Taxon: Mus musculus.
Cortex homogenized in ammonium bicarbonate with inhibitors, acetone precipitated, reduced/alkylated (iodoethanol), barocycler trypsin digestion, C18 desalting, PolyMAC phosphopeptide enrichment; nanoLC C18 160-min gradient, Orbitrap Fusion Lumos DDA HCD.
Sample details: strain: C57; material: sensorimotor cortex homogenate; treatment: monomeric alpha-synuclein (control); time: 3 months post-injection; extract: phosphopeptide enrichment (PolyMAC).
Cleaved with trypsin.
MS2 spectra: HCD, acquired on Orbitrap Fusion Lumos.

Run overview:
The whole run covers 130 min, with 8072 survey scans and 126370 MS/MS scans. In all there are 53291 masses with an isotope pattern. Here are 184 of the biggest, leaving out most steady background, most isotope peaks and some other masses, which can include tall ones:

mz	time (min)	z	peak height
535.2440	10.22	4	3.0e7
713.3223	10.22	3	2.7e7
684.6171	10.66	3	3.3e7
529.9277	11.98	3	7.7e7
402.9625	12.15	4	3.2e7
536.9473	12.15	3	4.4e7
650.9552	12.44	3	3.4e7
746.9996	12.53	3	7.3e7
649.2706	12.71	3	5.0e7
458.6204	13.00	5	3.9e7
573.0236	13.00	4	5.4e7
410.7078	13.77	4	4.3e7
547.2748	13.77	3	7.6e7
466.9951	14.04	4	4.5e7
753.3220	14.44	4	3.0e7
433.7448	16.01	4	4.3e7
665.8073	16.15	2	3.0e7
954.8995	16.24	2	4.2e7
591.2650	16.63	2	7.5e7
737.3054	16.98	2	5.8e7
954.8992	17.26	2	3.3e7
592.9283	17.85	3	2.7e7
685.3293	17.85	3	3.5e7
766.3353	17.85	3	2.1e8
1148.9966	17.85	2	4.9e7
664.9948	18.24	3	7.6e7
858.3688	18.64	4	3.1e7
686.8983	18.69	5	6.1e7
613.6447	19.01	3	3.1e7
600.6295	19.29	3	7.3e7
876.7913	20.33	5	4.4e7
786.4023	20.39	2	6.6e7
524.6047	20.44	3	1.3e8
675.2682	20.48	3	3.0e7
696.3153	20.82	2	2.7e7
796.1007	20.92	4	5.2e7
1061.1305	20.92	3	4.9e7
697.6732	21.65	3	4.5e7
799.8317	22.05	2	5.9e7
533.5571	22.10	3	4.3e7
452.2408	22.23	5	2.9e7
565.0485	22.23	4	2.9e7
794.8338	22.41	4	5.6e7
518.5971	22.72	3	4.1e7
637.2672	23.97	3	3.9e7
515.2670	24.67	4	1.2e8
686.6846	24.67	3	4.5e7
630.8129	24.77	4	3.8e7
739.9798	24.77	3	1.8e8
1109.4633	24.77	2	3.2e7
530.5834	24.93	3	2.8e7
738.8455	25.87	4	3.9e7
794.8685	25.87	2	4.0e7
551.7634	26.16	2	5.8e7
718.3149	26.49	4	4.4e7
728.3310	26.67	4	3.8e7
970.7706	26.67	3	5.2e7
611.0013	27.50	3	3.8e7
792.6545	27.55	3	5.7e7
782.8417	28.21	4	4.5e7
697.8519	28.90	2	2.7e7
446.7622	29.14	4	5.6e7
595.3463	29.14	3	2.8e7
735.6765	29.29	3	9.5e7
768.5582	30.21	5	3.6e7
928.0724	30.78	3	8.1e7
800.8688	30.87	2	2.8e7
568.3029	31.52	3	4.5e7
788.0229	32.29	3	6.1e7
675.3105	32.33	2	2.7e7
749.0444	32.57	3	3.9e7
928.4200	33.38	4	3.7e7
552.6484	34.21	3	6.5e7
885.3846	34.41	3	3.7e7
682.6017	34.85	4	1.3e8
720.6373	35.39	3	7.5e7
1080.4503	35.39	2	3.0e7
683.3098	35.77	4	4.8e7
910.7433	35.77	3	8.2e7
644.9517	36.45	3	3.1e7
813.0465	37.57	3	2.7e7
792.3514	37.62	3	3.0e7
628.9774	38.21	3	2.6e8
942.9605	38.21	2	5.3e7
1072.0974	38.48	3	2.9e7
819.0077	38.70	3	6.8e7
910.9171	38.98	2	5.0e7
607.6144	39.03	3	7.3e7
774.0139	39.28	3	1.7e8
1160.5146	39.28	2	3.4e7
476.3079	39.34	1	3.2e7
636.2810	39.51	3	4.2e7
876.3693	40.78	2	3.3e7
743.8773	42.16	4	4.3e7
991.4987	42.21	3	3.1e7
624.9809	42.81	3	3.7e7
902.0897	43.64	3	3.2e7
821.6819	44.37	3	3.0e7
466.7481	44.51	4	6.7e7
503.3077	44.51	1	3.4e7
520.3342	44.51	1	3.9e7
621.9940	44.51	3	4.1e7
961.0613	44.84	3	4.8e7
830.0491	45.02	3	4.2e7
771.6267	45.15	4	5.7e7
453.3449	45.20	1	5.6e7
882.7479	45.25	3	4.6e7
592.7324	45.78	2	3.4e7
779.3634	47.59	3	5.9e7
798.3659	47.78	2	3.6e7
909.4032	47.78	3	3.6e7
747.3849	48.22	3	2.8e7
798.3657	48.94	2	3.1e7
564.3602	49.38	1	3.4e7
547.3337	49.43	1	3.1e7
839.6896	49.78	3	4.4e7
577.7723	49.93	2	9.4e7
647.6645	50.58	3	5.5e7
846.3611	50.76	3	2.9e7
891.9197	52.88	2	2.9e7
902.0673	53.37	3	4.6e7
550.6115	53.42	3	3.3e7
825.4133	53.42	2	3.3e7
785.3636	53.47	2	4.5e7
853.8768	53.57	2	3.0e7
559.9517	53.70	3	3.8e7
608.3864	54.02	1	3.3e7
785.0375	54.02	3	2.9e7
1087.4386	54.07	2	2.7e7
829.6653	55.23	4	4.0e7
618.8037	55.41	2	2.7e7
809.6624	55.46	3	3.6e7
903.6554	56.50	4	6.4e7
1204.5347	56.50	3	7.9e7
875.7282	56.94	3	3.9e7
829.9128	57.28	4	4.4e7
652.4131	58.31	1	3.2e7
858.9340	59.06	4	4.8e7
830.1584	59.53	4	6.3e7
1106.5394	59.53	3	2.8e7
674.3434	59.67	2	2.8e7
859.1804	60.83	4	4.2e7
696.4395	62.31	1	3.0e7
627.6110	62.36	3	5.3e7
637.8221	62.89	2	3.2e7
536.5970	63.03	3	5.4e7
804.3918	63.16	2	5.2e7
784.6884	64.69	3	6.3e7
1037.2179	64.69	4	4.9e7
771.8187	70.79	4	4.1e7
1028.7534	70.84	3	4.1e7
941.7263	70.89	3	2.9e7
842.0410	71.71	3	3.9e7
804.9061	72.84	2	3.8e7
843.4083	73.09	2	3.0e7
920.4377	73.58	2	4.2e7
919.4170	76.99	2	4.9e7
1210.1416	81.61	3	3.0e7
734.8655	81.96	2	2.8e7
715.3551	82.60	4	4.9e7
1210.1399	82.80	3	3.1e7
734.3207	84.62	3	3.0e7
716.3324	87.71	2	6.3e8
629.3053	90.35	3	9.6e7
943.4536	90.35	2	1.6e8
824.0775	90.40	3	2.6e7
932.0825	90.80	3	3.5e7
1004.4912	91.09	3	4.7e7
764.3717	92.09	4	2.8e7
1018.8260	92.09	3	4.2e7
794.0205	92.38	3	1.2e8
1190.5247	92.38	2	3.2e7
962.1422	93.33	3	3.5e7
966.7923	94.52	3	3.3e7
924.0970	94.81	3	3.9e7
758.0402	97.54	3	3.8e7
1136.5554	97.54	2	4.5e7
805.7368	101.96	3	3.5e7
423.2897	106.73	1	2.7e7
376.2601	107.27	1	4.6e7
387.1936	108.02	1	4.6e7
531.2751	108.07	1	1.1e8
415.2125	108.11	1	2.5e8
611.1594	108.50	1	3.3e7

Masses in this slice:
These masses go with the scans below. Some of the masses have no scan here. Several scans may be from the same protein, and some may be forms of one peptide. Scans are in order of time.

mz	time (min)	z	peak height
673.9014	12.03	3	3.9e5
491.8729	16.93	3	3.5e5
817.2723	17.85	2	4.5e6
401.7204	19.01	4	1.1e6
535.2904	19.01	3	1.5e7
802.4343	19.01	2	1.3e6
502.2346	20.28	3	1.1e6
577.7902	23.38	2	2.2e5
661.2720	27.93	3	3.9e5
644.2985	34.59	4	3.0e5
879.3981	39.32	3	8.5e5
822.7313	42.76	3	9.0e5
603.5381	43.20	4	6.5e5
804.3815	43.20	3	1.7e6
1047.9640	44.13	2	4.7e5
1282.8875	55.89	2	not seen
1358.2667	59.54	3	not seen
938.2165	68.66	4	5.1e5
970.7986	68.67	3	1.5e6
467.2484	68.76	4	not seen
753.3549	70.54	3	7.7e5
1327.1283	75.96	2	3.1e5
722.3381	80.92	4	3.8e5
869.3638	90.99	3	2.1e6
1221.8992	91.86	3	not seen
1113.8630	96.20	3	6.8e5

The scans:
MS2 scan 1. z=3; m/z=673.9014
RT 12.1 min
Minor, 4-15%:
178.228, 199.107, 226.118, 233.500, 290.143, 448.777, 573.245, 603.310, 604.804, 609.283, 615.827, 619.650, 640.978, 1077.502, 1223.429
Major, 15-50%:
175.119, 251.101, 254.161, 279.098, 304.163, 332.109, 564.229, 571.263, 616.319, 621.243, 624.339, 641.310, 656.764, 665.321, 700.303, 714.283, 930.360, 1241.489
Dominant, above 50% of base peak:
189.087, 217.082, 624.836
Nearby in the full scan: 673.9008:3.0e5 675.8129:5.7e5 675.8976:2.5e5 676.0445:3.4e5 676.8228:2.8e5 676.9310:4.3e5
Top candidate: SEDYDAGGS(ph)QDDEGSHDR (firm)
Marked peaks: 189.087 is a2 | 217.082 is b2 | 175.119 is y1 | 251.101 is internal DY-CO | 621.243 is y12-H3PO4 2+ | 332.109 is b3 | 714.283 is y14-H3PO4 2+ | 656.764 is y13-H3PO4 2+ | 930.360 is y8 | 571.263 is y5 | 279.098 is internal DY | 700.303 is y6 | 1241.489 is y12-H3PO4 | 564.229 is y10-H3PO4 2+ | 290.143 is y2

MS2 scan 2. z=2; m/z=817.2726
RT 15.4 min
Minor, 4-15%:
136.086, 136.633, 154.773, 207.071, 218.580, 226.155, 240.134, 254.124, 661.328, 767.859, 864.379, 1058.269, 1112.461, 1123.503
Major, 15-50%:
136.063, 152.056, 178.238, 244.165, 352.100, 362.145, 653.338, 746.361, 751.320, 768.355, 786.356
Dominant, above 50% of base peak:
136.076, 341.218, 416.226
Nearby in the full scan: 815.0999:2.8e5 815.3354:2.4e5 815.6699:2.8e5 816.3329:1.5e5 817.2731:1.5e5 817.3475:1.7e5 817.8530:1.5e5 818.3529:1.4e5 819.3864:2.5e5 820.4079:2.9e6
Top candidate: SGYSS(ph)PGS(ph)PGT(ph)PGSR (speculative); else SGYS(ph)S(ph)PGSPGT(ph)PGSR (speculative); else SGYS(ph)SPGS(ph)PGT(ph)PGSR (speculative); else S(ph)GYSS(ph)PGSPGT(ph)PGSR (speculative)
These differ only in where the modification sits.
Marked peaks, assuming the first: 416.226 is y4 | 136.076 is immonium Y | 653.338 is y7-H3PO4 | 751.320 is y7

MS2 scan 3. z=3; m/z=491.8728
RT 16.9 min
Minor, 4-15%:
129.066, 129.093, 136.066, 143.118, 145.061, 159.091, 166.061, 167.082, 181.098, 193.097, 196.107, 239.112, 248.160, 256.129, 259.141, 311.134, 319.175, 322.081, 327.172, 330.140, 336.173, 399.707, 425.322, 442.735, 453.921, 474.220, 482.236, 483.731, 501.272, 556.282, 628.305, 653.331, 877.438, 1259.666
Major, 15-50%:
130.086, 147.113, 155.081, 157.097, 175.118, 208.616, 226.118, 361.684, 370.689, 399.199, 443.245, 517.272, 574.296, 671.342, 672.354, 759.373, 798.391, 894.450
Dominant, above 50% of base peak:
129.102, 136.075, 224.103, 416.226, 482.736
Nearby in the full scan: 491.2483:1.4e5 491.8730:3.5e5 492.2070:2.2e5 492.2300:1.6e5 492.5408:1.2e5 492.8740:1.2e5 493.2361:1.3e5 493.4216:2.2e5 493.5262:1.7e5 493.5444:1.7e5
Top candidate: SGYSSPGS(ph)PGTPGSR (fair); else SGYSS(ph)PGSPGTPGSR (speculative)
These differ only in where the modification sits.
Marked peaks, assuming the first: 416.226 is y4 | 136.075 is immonium Y | 175.118 is y1 | 574.296 is y6 | 370.689 is y8-H3PO4 2+ | 208.616 is y4 2+ | 671.342 is y7 | 894.450 is y10-H3PO4 | 155.081 is internal PG | 399.199 is y4-NH3 | 517.272 is y5 | 336.173 is y7 2+ | 319.175 is y3 | 259.141 is y5 2+ | 322.081 is internal PGS(ph) | 556.282 is y6-H2O | 653.331 is y7-H2O | 256.129 is internal PGT | 327.172 is y7-H2O 2+ | 145.061 is b2

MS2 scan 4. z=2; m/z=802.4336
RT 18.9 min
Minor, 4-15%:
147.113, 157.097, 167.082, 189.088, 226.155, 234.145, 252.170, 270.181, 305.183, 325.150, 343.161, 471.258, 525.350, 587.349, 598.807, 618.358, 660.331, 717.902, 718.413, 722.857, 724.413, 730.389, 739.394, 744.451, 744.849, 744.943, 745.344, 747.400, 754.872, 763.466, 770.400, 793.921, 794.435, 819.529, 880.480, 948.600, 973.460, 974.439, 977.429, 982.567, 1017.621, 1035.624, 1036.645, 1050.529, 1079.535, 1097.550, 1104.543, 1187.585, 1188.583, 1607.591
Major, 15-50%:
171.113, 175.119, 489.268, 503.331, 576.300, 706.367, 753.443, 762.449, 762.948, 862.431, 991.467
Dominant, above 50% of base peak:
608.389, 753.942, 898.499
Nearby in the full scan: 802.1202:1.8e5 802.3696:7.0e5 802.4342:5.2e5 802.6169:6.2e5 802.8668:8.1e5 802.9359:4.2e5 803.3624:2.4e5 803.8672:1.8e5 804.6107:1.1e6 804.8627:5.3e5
Top candidate: VAVVRT(ph)PPKSPSASK (firm)
Marked peaks: 608.389 is b6-H3PO4 | 898.499 is y9 | 753.443 is parent-H3PO4 2+ | 489.268 is y5 | 706.367 is b6 | 576.300 is y6 | 171.113 is b2 | 234.145 is y2 | 305.183 is y3 | 270.181 is b3 | 1017.621 is b10-H3PO4 | 525.350 is b5 | 880.480 is y9-H2O | 793.921 is parent-NH3 2+ | 147.113 is y1 | 471.258 is y5-H2O | 343.161 is internal SPSA | 252.170 is b3-H2O

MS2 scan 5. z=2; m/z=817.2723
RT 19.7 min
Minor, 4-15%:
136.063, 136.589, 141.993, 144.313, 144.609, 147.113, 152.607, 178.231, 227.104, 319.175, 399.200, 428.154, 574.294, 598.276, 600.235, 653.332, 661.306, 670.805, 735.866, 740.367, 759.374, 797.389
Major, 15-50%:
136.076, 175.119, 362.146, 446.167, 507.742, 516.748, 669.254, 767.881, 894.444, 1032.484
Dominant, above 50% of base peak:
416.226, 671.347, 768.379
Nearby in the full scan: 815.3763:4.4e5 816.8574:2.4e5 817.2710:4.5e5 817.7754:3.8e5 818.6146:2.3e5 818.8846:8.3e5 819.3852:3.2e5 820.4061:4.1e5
Top candidate: SGYS(ph)S(ph)PGS(ph)PGTPGSR (tentative); else S(ph)GYSS(ph)PGS(ph)PGTPGSR (speculative); else SGY(ph)SS(ph)PGS(ph)PGTPGSR (speculative)
These differ only in where the modification sits.
Marked peaks, assuming the first: 416.226 is y4 | 671.347 is y7 | 136.076 is immonium Y | 894.444 is y10-H3PO4 | 175.119 is y1 | 740.367 is y8-H3PO4 | 399.200 is y4-NH3 | 574.294 is y6 | 797.389 is y9-H3PO4 | 653.332 is y7-H2O | 319.175 is y3

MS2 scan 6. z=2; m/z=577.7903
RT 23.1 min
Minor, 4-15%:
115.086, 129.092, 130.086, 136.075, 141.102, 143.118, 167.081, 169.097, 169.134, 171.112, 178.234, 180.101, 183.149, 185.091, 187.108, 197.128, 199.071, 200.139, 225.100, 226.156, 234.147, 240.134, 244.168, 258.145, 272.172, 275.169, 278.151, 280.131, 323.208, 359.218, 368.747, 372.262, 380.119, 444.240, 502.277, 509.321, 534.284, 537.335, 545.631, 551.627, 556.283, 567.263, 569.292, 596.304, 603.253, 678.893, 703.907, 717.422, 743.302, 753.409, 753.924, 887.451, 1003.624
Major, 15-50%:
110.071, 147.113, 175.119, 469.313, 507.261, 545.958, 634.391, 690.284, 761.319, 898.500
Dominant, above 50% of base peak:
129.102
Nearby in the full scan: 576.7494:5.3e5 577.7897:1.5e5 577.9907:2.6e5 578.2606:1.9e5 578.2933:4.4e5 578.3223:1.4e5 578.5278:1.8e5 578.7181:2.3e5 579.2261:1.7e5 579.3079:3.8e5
Top candidate: unassigned

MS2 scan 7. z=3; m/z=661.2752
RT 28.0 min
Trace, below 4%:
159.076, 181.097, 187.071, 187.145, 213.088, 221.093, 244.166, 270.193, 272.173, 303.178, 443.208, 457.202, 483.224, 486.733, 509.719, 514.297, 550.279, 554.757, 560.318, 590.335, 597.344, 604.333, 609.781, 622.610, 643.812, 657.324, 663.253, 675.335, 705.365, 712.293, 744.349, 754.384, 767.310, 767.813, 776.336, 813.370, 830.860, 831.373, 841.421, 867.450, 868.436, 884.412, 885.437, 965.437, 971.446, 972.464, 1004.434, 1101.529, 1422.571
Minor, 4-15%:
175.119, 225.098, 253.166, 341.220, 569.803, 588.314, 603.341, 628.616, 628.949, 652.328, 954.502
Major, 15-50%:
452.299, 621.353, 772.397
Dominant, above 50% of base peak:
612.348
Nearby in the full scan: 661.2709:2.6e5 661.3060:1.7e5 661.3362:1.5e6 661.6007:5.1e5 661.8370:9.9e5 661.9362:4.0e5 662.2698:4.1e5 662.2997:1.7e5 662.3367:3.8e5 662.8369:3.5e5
Top candidate: (pyro)-QGGGDHQIHSAS(ph)DDEIPR (fair); else (pyro)-QGGGDHQIHS(ph)ASDDEIPR (speculative)
These differ only in where the modification sits.
Marked peaks, assuming the first: 628.949 is parent-H3PO4 3+ 13C | 175.119 is y1 | 628.616 is parent-H3PO4 3+ | 776.336 is b8 | 971.446 is y9-H3PO4 | 663.253 is b7 | 884.412 is y8-H3PO4 | 813.370 is y7-H3PO4 | 457.202 is b9 2+ | 272.173 is y2 | 675.335 is y12-H3PO4 2+ | 514.297 is y4 | 554.757 is y10-H3PO4 2+ | 744.349 is y6

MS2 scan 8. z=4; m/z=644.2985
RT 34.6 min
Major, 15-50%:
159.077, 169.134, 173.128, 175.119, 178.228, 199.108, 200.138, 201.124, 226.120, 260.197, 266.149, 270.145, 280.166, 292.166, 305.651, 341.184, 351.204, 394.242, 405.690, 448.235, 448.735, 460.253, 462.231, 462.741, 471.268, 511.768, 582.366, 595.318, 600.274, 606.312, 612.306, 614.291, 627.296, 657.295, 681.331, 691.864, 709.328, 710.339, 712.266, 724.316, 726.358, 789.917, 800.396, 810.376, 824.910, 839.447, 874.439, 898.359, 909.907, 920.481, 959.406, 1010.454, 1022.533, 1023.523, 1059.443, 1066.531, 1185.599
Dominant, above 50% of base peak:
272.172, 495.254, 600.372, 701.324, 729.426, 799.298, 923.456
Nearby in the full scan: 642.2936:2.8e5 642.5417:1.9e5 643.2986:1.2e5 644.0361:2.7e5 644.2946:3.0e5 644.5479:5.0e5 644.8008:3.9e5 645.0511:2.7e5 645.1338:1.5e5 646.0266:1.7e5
Top candidate: AKTDHGAEIVYKS(ph)PVVSGDTS(ph)PR (good); else AKTDHGAEIVYKS(ph)PVVSGDT(ph)SPR (speculative)
These differ only in where the modification sits.
Marked peaks, assuming the first: 272.172 is y2 | 701.324 is y7-H3PO4 | 799.298 is y7 | 923.456 is b9 | 810.376 is b8 | 800.396 is y8-H3PO4 | 175.119 is y1 | 1022.533 is b10 | 462.231 is b9 2+ | 898.359 is y8 | 839.447 is b16-H3PO4 2+ | 292.166 is internal YK | 405.690 is b8 2+ | 691.864 is b13-H3PO4 2+ | 681.331 is b7 | 1185.599 is b11 | 789.917 is b15-H3PO4 2+ | 614.291 is y6-H3PO4 | 200.138 is b2 | 511.768 is b10 2+ | 712.266 is y6 | 305.651 is b6 2+

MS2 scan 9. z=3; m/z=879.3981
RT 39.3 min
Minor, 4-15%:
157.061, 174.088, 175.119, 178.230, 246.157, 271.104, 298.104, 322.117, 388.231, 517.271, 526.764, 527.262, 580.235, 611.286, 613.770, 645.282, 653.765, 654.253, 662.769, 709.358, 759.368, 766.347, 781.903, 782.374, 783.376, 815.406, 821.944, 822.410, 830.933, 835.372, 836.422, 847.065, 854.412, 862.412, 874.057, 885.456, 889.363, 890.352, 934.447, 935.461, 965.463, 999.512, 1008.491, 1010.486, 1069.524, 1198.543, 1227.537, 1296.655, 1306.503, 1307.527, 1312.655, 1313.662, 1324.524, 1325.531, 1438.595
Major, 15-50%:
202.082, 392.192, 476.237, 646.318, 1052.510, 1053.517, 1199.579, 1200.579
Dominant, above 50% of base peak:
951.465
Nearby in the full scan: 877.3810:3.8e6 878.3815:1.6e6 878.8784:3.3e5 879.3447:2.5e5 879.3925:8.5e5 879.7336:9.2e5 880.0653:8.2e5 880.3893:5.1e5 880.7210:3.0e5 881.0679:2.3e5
Top candidate: NSS(ph)PRSPTNSSEIFTPAHEENVR (tentative); else NSSPRS(ph)PTNSSEIFTPAHEENVR (speculative)
These differ only in where the modification sits.
Marked peaks, assuming the first: 951.465 is y8 | 1200.579 is y10 13C | 1199.579 is y10 | 1053.517 is y9 13C | 1052.510 is y9 | 476.237 is y8 2+ | 646.318 is y5 | 202.082 is b2 | 392.192 is y6 2+ | 783.376 is y6 | 611.286 is b6-H3PO4 | 175.119 is y1 | 1325.531 is b12 13C | 854.412 is y7 | 517.271 is y4 | 1324.524 is b12 | 1313.662 is y11 13C | 527.262 is y9 2+ 13C | 1306.503 is b12-H2O | 526.764 is y9 2+ | 388.231 is y3 | 654.253 is b12-NH3 2+ | 1312.655 is y11 | 934.447 is y8-NH3 | 890.352 is b8-NH3 | 271.104 is b3-H3PO4 | 662.769 is b12 2+ | 766.347 is y6-NH3 | 889.363 is b8-H2O | 653.765 is b12-H2O 2+ | 613.770 is b12-H3PO4 2+ | 174.088 is a2

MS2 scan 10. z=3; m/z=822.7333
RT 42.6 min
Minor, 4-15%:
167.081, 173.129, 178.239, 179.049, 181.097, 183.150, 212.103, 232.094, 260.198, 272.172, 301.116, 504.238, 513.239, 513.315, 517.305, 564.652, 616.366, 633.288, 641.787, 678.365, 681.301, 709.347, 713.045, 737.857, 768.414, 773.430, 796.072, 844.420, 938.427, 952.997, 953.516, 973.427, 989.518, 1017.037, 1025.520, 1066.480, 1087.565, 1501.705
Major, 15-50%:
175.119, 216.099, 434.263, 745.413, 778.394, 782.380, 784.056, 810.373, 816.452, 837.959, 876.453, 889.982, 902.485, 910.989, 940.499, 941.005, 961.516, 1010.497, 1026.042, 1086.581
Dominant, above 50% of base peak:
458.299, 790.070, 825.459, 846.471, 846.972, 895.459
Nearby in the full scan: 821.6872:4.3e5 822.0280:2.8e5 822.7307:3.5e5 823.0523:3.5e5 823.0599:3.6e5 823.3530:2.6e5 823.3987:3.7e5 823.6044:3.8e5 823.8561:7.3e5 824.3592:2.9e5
Top candidate: SGSSQTEPYLERPS(ph)PTRPLQR (good)
Marked peaks: 846.972 is y14-H3PO4 2+ 13C | 846.471 is y14-H3PO4 2+ | 790.070 is parent-H3PO4 3+ | 895.459 is y14 2+ | 961.516 is y16-H3PO4 2+ | 910.989 is y15-H3PO4 2+ | 175.119 is y1 | 434.263 is y7 2+ | 1010.497 is y16 2+ | 513.315 is y4 | 232.094 is b3 | 1501.705 is b14-H3PO4 | 517.305 is y9-H3PO4 2+ | 301.116 is b4-H2O

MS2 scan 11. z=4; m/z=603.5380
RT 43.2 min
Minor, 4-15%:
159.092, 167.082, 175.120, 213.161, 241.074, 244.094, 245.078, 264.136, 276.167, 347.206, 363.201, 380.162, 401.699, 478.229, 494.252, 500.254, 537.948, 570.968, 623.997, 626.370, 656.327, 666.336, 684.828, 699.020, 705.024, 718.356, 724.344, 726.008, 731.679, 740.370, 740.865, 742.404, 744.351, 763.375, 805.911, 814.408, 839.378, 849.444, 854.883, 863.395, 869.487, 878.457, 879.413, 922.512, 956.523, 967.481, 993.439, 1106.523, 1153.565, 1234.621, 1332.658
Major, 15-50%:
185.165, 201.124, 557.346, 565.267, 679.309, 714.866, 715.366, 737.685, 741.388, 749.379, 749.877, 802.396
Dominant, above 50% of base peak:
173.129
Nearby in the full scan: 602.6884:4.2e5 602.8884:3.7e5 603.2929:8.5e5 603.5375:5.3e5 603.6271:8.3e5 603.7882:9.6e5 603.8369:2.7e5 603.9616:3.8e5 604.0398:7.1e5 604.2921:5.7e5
Top candidate: TVEDLKNNESQWKDS(ph)PLATR (firm)
Marked peaks: 173.129 is a2 | 557.346 is y5 | 741.388 is y7-H3PO4 | 201.124 is b2 | 737.685 is y18 3+ | 175.120 is y1 | 814.408 is y14-H3PO4 2+ | 656.327 is y16 3+ | 839.378 is y7 | 159.092 is immonium W | 347.206 is y3 | 863.395 is y14 2+ | 869.487 is y8-H3PO4 | 684.828 is y11 2+ | 724.344 is y6 | 967.481 is y8 | 878.457 is y15-H3PO4 2+ | 276.167 is y2 | 1153.565 is y9 | 854.883 is y14-NH3 2+ | 626.370 is y6-H3PO4

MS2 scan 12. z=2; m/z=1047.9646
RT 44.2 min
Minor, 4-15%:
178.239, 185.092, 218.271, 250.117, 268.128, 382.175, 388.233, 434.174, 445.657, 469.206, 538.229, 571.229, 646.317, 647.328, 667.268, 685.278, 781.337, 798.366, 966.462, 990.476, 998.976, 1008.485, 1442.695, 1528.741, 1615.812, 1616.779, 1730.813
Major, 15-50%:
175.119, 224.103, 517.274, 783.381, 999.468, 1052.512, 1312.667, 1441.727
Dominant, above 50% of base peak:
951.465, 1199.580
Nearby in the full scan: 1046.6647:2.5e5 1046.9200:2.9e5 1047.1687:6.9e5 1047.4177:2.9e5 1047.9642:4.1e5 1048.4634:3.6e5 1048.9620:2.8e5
Top candidate: SPT(ph)NSSEIFTPAHEENVR (tentative); else SPTNS(ph)SEIFTPAHEENVR (tentative); else S(ph)PTNSSEIFTPAHEENVR (speculative)
These differ only in where the modification sits.
Marked peaks, assuming the first: 951.465 is y8 | 1199.580 is y10 | 1052.512 is y9 | 1312.667 is y11 | 175.119 is y1 | 783.381 is y6 | 517.274 is y4 | 685.278 is b7-H3PO4 | 998.976 is parent-H3PO4 2+ | 1528.741 is y13 | 382.175 is b4-H3PO4 | 646.317 is y5 | 469.206 is b5-H3PO4 | 388.233 is y3 | 268.128 is b3-H3PO4 | 798.366 is b8-H3PO4 | 185.092 is b2

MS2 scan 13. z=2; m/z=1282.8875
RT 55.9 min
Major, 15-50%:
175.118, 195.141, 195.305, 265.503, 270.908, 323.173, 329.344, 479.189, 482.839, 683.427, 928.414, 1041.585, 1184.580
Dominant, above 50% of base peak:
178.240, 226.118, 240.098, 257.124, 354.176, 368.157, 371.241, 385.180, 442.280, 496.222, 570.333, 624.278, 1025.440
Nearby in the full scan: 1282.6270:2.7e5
Top candidate: no peptide assigned

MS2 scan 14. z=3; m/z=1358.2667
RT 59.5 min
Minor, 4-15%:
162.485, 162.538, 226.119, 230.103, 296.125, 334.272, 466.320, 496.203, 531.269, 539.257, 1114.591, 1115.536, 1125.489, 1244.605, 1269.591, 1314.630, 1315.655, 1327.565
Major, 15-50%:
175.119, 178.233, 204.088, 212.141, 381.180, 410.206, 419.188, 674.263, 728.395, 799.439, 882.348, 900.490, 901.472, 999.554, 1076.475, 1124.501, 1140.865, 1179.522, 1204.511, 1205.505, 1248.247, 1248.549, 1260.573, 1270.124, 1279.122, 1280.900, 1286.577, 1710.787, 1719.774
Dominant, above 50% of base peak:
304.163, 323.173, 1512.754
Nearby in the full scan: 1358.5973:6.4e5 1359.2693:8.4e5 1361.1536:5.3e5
Top candidate: ESPPQPPADDGAEEPGSETSDAKST(ph)PTAEDVTAPLVDER (speculative); else ESPPQPPADDGAEEPGSETSDAKS(ph)TPTAEDVTAPLVDER (speculative); else ESPPQPPADDGAEEPGSETS(ph)DAKSTPTAEDVTAPLVDER (speculative); else ESPPQPPADDGAEEPGS(ph)ETSDAKSTPTAEDVTAPLVDER (speculative)
These differ only in where the modification sits.
Marked peaks, assuming the first: 323.173 is internal PPQ | 1512.754 is y14 | 304.163 is y2 | 728.395 is y6 | 999.554 is y9 | 900.490 is y8 | 175.119 is y1 | 799.439 is y7 | 410.206 is internal SPPQ | 381.180 is internal PPAD | 419.188 is y3 | 1314.630 is y12 | 1114.591 is y10 | 296.125 is b3-H2O | 1269.591 is y24-H2O 2+ | 539.257 is b5

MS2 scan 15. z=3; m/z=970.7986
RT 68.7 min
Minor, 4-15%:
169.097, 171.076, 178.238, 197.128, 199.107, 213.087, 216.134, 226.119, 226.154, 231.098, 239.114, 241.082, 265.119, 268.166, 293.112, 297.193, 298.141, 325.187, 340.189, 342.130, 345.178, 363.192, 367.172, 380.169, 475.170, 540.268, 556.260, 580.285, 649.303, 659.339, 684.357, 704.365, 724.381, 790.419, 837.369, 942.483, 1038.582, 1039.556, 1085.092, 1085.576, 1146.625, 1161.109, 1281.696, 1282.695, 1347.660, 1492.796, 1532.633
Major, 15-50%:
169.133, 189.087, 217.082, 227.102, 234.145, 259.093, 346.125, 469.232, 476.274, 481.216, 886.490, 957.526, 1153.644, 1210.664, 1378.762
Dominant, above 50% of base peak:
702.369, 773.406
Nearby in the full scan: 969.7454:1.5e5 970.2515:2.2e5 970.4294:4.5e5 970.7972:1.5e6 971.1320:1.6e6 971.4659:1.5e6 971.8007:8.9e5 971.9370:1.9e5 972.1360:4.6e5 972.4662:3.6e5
Top candidate: SEEETS(ph)PLVTHQNPAGPVAIAPELESK (fair); else SEEET(ph)SPLVTHQNPAGPVAIAPELESK (speculative); else SEEETSPLVT(ph)HQNPAGPVAIAPELESK (speculative)
These differ only in where the modification sits.
Marked peaks, assuming the first: 702.369 is y6 | 773.406 is y7 | 957.526 is y9 | 217.082 is b2 | 1210.664 is y12 | 189.087 is a2 | 886.490 is y8 | 1378.762 is y14 | 346.125 is b3 | 234.145 is y2 | 1153.644 is y11 | 169.133 is internal PV-CO | 469.232 is internal PELE | 227.102 is internal PE | 476.274 is y4 | 259.093 is internal EE | 481.216 is internal THQN | 268.166 is internal PVA | 1347.660 is y25 2+ | 241.082 is internal EE-H2O | 340.189 is internal PEL | 345.178 is y3-H2O | 239.114 is internal TH | 197.128 is internal PV | 169.097 is internal PA | 325.187 is internal AGPV | 363.192 is y3 | 1282.695 is y13 13C | 380.169 is internal HQN | 226.119 is internal PAG | 1281.696 is y13 | 367.172 is internal THQ | 1492.796 is y15 | 475.170 is b4 | 213.087 is internal ET-H2O | 684.357 is y6-H2O | 199.107 is internal PE-CO | 298.141 is internal APE | 216.134 is y2-H2O | 231.098 is internal ET | 1532.633 is b13 | 1038.582 is y10-H2O | 556.260 is internal PELES

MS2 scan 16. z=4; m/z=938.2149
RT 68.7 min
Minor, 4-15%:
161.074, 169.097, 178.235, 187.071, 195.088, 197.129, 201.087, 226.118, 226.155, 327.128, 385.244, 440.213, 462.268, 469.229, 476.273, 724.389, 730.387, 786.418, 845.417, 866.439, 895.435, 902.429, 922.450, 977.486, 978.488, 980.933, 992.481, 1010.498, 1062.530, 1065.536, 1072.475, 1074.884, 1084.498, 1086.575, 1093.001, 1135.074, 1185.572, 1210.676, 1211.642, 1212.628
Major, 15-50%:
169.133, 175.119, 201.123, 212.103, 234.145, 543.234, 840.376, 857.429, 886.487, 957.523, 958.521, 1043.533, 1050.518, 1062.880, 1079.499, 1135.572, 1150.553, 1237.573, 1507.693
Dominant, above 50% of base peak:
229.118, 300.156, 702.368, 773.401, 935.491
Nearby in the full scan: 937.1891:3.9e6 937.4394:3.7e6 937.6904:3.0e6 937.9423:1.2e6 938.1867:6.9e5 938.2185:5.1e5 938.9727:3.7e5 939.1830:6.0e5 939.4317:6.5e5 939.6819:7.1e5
Top candidate: VEAIPNSKSEEETS(ph)PLVTHQNPAGPVAIAPELESK isolated at M+1 (tentative); else VEAIPNSKS(ph)EEETSPLVTHQNPAGPVAIAPELESK isolated at M+1 (speculative); else VEAIPNS(ph)KSEEETSPLVTHQNPAGPVAIAPELESK isolated at M+1 (speculative); else VEAIPNSKSEEET(ph)SPLVTHQNPAGPVAIAPELESK isolated at M+1 (speculative)
These differ only in where the modification sits.
Marked peaks, assuming the first: 300.156 is b3 | 229.118 is b2 | 702.368 is y6 | 773.401 is y7 | 958.521 is y9 13C | 957.523 is y9 | 886.487 is y8 | 201.123 is a2 | 1150.553 is y32 3+ | 234.145 is y2 | 476.273 is y4 | 1210.676 is y12 | 226.118 is internal PAG | 469.229 is internal PELE | 1185.572 is b22-H3PO4 2+

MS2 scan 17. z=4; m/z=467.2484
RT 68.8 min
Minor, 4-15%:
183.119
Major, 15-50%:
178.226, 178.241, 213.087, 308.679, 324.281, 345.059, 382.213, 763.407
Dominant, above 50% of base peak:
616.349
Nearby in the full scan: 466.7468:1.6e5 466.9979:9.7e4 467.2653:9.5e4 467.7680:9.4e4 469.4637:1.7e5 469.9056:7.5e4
Top candidate: no reliable match

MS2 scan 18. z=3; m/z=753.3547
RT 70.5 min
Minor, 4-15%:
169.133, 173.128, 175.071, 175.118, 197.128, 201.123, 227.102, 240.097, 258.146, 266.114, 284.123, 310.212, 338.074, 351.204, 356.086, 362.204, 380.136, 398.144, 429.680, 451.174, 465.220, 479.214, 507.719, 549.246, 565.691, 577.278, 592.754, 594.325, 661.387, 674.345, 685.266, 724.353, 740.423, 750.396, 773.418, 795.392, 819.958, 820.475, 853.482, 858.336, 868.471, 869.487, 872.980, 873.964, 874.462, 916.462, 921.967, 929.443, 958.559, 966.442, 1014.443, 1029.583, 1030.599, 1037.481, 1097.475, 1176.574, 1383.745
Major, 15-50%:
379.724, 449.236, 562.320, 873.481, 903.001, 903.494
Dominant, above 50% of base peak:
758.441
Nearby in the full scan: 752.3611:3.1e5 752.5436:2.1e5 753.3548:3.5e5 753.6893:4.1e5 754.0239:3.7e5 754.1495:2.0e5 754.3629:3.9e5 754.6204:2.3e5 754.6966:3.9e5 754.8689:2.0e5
Top candidate: SST(ph)PS(ph)PERQVASIPVLSGGTK (good); else S(ph)STPS(ph)PERQVASIPVLSGGTK (speculative)
These differ only in where the modification sits.
Marked peaks, assuming the first: 758.441 is y8 | 562.320 is y6 | 379.724 is y8 2+ | 449.236 is y5 | 903.001 is y18-H3PO4 2+ | 958.559 is y10 | 1029.583 is y11 | 661.387 is y7 | 356.086 is b3 | 819.958 is y16 2+ | 197.128 is internal PV | 169.133 is internal PV-CO | 362.204 is y4 | 173.128 is internal SI-CO | 201.123 is internal SI | 175.071 is b2 | 338.074 is b3-H2O | 685.266 is b12-H2O 2+ | 740.423 is y8-H2O | 227.102 is internal PE | 258.146 is internal VAS | 310.212 is internal IPV

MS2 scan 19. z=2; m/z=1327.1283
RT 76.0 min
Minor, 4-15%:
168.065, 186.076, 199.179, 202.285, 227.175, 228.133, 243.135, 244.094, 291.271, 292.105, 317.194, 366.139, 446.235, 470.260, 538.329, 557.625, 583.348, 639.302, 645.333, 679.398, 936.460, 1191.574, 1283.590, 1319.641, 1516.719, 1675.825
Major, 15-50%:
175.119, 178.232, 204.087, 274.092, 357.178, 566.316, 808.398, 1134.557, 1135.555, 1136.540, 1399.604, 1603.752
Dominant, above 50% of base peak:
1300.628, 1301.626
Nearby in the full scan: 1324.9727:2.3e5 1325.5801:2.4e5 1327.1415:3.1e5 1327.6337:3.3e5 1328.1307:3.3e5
Top candidate: ILLENLGEASSQPS(ph)PTQYAQEAAR (good)
Marked peaks: 1300.628 is y12-H3PO4 | 1134.557 is y10 | 808.398 is y7 | 175.119 is y1 | 357.178 is internal LEN | 566.316 is b5-NH3 | 645.333 is y6 | 227.175 is b2 | 317.194 is y3 | 446.235 is y4 | 936.460 is y8 | 583.348 is b5 | 199.179 is a2 | 679.398 is b6-NH3 | 470.260 is internal LLEN

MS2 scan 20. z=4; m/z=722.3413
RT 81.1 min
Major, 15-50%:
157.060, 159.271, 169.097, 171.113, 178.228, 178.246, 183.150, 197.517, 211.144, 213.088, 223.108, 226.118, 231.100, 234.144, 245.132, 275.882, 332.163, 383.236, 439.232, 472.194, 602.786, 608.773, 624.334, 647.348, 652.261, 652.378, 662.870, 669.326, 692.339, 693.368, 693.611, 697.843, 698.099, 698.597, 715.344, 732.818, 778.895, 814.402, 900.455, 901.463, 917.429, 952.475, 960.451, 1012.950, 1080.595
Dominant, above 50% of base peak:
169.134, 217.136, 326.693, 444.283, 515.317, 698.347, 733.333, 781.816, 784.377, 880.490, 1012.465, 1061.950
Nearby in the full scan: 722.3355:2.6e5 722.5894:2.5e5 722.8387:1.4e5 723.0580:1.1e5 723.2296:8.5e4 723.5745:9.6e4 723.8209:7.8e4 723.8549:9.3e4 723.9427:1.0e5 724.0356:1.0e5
Top candidate: LMGQRES(ph)PAHDMEPFSIDLHAPLSK (firm)
Marked peaks: 781.816 is b13 2+ | 444.283 is y4 | 515.317 is y5 | 784.377 is b7-H3PO4 | 698.347 is parent-H3PO4 4+ 13C2 | 880.490 is y8 | 326.693 is y6 2+ | 217.136 is a2 | 1012.465 is b18-H3PO4 2+ | 652.378 is y6 | 1080.595 is y10 | 234.144 is y2 | 662.870 is y12 2+ | 383.236 is y7 2+ | 697.843 is parent-H3PO4 4+ | 715.344 is b6 | 698.597 is parent-H3PO4 4+ 13C3 | 698.099 is parent-H3PO4 4+ 13C | 602.786 is b11-H3PO4 2+ | 952.475 is b9-H3PO4 | 169.097 is internal PA | 732.818 is b13-H3PO4 2+ | 183.150 is internal PL-CO | 332.163 is internal PFS | 245.132 is b2 | 211.144 is internal PL

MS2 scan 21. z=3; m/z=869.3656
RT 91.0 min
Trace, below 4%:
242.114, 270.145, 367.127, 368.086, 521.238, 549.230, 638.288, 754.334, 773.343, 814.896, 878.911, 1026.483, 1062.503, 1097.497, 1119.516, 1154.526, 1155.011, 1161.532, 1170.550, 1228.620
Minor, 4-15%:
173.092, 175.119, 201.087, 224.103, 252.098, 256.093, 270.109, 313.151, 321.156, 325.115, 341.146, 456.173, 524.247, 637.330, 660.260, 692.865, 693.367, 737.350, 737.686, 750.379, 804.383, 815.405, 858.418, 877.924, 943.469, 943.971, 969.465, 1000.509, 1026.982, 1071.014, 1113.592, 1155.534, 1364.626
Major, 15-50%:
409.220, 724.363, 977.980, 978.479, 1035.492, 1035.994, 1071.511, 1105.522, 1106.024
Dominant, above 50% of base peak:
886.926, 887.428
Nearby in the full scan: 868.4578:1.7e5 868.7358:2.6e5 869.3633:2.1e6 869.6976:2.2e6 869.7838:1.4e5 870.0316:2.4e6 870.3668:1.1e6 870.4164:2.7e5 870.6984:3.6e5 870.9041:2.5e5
Top candidate: AES(ph)ADS(ph)LGSEDRDLLYSIDAYR (firm)
Marked peaks: 887.428 is y7 | 886.926 is y15 2+ | 1035.994 is y18-H3PO4 2+ 13C | 409.220 is y3 | 724.363 is y6 | 978.479 is y17-H3PO4 2+ 13C | 1035.492 is y18-H3PO4 2+ | 977.980 is y17-H3PO4 2+ | 1071.511 is y19-H3PO4 2+ 13C | 1000.509 is y8 | 943.971 is y16 2+ 13C | 270.109 is b3-H3PO4 | 173.092 is a2 | 693.367 is y11 2+ 13C | 692.865 is y11 2+ | 858.418 is y14 2+ | 201.087 is b2 | 524.247 is y4 | 175.119 is y1 | 943.469 is y16 2+ | 1071.014 is y19-H3PO4 2+ | 750.379 is y12 2+ | 1113.592 is y9 | 637.330 is y5 | 341.146 is b4-H3PO4 | 456.173 is b5-H3PO4 | 877.924 is y15-H2O 2+ | 321.156 is y2-NH3 | 1228.620 is y10 | 368.086 is b3 | 814.896 is y13 2+

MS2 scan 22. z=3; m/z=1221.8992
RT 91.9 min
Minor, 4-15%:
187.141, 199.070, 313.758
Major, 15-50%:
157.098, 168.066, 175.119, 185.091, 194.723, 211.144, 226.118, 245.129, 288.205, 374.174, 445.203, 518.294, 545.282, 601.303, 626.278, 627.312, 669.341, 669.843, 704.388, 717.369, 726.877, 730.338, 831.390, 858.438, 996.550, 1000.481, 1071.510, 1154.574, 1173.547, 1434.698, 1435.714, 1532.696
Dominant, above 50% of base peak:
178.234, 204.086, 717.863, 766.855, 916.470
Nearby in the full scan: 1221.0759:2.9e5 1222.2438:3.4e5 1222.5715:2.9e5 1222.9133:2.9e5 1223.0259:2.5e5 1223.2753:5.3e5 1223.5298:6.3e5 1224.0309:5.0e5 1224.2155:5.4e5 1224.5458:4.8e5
Top candidate: QVMSVVQDEESGLPFEAGVEPPSPAS(ph)PDSVTELR (fair); else QVMSVVQDEESGLPFEAGVEPPS(ph)PASPDSVTELR (speculative)
These differ only in where the modification sits.
Marked peaks, assuming the first: 766.855 is y14 2+ | 717.863 is y14-H3PO4 2+ | 916.470 is y8 | 1434.698 is y14-H3PO4 | 704.388 is y6 | 175.119 is y1 | 1532.696 is y14 | 518.294 is y4 | 288.205 is y2 | 211.144 is internal LP | 545.282 is b5 | 245.129 is internal PF | 185.091 is internal PS | 626.278 is y11 2+ | 374.174 is internal PFE | 669.843 is y13-H3PO4 2+ 13C | 831.390 is y15 2+ | 627.312 is b6-NH3 | 669.341 is y13-H3PO4 2+ | 157.098 is internal GV

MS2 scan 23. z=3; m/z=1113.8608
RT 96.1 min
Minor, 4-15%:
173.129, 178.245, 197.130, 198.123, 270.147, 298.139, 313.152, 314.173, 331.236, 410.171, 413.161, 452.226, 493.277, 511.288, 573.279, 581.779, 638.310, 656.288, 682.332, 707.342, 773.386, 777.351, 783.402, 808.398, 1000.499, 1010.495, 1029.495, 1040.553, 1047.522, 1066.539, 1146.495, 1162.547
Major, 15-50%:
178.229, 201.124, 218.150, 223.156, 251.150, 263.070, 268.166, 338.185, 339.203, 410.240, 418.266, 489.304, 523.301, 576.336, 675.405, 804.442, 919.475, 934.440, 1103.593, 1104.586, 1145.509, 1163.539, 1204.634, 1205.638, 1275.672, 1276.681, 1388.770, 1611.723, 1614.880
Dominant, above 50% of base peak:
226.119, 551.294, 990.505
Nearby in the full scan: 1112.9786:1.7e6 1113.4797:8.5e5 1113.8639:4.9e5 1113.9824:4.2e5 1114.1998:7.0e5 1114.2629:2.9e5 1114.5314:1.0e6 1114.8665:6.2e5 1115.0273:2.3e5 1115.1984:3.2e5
Top candidate: HLSNVS(ph)STGSIDM(ox)VDSPQLATLADEVSASLAK (speculative); else HLSNVSS(ph)TGSIDM(ox)VDSPQLATLADEVSASLAK (speculative); else HLSNVSSTGS(ph)IDM(ox)VDSPQLATLADEVSASLAK (speculative); else HLSNVSST(ph)GSIDM(ox)VDSPQLATLADEVSASLAK (speculative)
These differ only in where the modification sits.
Marked peaks, assuming the first: 226.119 is internal PQ | 551.294 is b5 | 990.505 is y10 | 1276.681 is y13 13C | 1205.638 is y12 13C | 251.150 is b2 | 1204.634 is y12 | 1275.672 is y13 | 339.203 is internal PQL | 576.336 is y6 | 919.475 is y9 | 418.266 is y4 | 263.070 is internal DM(ox) | 223.156 is a2 | 218.150 is y2 | 1103.593 is y11 | 489.304 is y5 | 1388.770 is y14 | 804.442 is y8 | 675.405 is y7 | 410.240 is internal PQLA | 201.124 is y2-NH3 | 1145.509 is b11-H2O | 523.301 is a5 | 338.185 is b3 | 1146.495 is b11-NH3 | 313.152 is internal SPQ | 331.236 is y3 | 707.342 is b7-H3PO4 | 808.398 is b8-H3PO4 | 511.288 is internal PQLAT | 452.226 is b4 | 198.123 is internal PQ-CO

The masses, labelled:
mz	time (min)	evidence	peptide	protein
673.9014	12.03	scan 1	SEDYDAGGS(ph)QDDEGSHDR	Btbd8
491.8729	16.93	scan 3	SGYSSPGS(ph)PGTPGSR (site uncertain)	Mapt
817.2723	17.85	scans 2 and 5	SGYS(ph)S(ph)PGS(ph)PGTPGSR (uncertain)	Mapt, if the peptide is right
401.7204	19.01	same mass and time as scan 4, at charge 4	VAVVRT(ph)PPKSPSASK	Mapt
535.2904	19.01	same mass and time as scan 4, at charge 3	VAVVRT(ph)PPKSPSASK	Mapt
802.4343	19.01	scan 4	VAVVRT(ph)PPKSPSASK	Mapt
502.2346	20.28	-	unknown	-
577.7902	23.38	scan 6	unknown	-
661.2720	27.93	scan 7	(pyro)-QGGGDHQIHSAS(ph)DDEIPR (site uncertain)	Btbd8
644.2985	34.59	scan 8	AKTDHGAEIVYKS(ph)PVVSGDTS(ph)PR (site uncertain)	Mapt
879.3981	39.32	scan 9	NSS(ph)PRSPTNSSEIFTPAHEENVR (site uncertain)	Mcrip1
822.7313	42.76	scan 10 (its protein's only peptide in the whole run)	SGSSQTEPYLERPS(ph)PTRPLQR	Dennd4b (rests on one peptide)
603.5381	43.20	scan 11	TVEDLKNNESQWKDS(ph)PLATR	Ube4b
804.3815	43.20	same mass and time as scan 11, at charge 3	TVEDLKNNESQWKDS(ph)PLATR	Ube4b
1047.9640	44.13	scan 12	SPT(ph)NSSEIFTPAHEENVR (site uncertain)	Mcrip1
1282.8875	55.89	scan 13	unknown	-
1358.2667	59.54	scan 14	ESPPQPPADDGAEEPGSETSDAKST(ph)PTAEDVTAPLVDER (only a guess)	Mapt, if the peptide is right
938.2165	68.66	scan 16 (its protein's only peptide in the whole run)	VEAIPNSKSEEETS(ph)PLVTHQNPAGPVAIAPELESK isolated at M+1 (site uncertain)	Slc1a4 (rests on one peptide)
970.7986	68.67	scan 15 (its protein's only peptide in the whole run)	SEEETS(ph)PLVTHQNPAGPVAIAPELESK (site uncertain)	Slc1a4 (rests on one peptide)
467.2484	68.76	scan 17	unknown	-
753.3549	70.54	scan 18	SST(ph)PS(ph)PERQVASIPVLSGGTK (site uncertain)	Vps13c
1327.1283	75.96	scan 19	ILLENLGEASSQPS(ph)PTQYAQEAAR	Vps13c
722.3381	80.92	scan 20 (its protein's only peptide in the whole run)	LMGQRES(ph)PAHDMEPFSIDLHAPLSK	Tmem175 (rests on one peptide)
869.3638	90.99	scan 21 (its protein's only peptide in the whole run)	AES(ph)ADS(ph)LGSEDRDLLYSIDAYR	Anln (rests on one peptide)
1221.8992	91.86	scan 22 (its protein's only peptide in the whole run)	QVMSVVQDEESGLPFEAGVEPPSPAS(ph)PDSVTELR (site uncertain)	Niban2 (rests on one peptide)
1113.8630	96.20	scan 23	HLSNVS(ph)STGSIDM(ox)VDSPQLATLADEVSASLAK (site uncertain)	Mapt

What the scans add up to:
- Scans 1 and 7: 2 peptides of BTB/POZ domain-containing protein 8 (Btbd8, D3YUB6). These scans cover residues 1226-1243 and 1286-1303 of its 1751 residues.
- Scans 3, 4, 8 and 23: 4 peptides of Microtubule-associated protein tau (Mapt, P10637). These scans cover residues 487-501, 518-532 and 676-730 of its 733 residues. Scans 2, 5 and 14 may belong here too.
- Scans 9 and 12: 2 peptides of Mapk-regulated corepressor-interacting protein 1 (Mcrip1, Q3UGS4). These scans cover residues 16-38 of its 97 residues.
- Scans 15 and 16: 2 peptides of Neutral amino acid transporter A (Slc1a4, O35874). These scans cover residues 494-528 of its 532 residues.
- Scans 18 and 19: 2 peptides of Intermembrane lipid transfer protein VPS13C (Vps13c, Q8BX70). These scans cover residues 837-857 and 1878-1901 of its 3748 residues.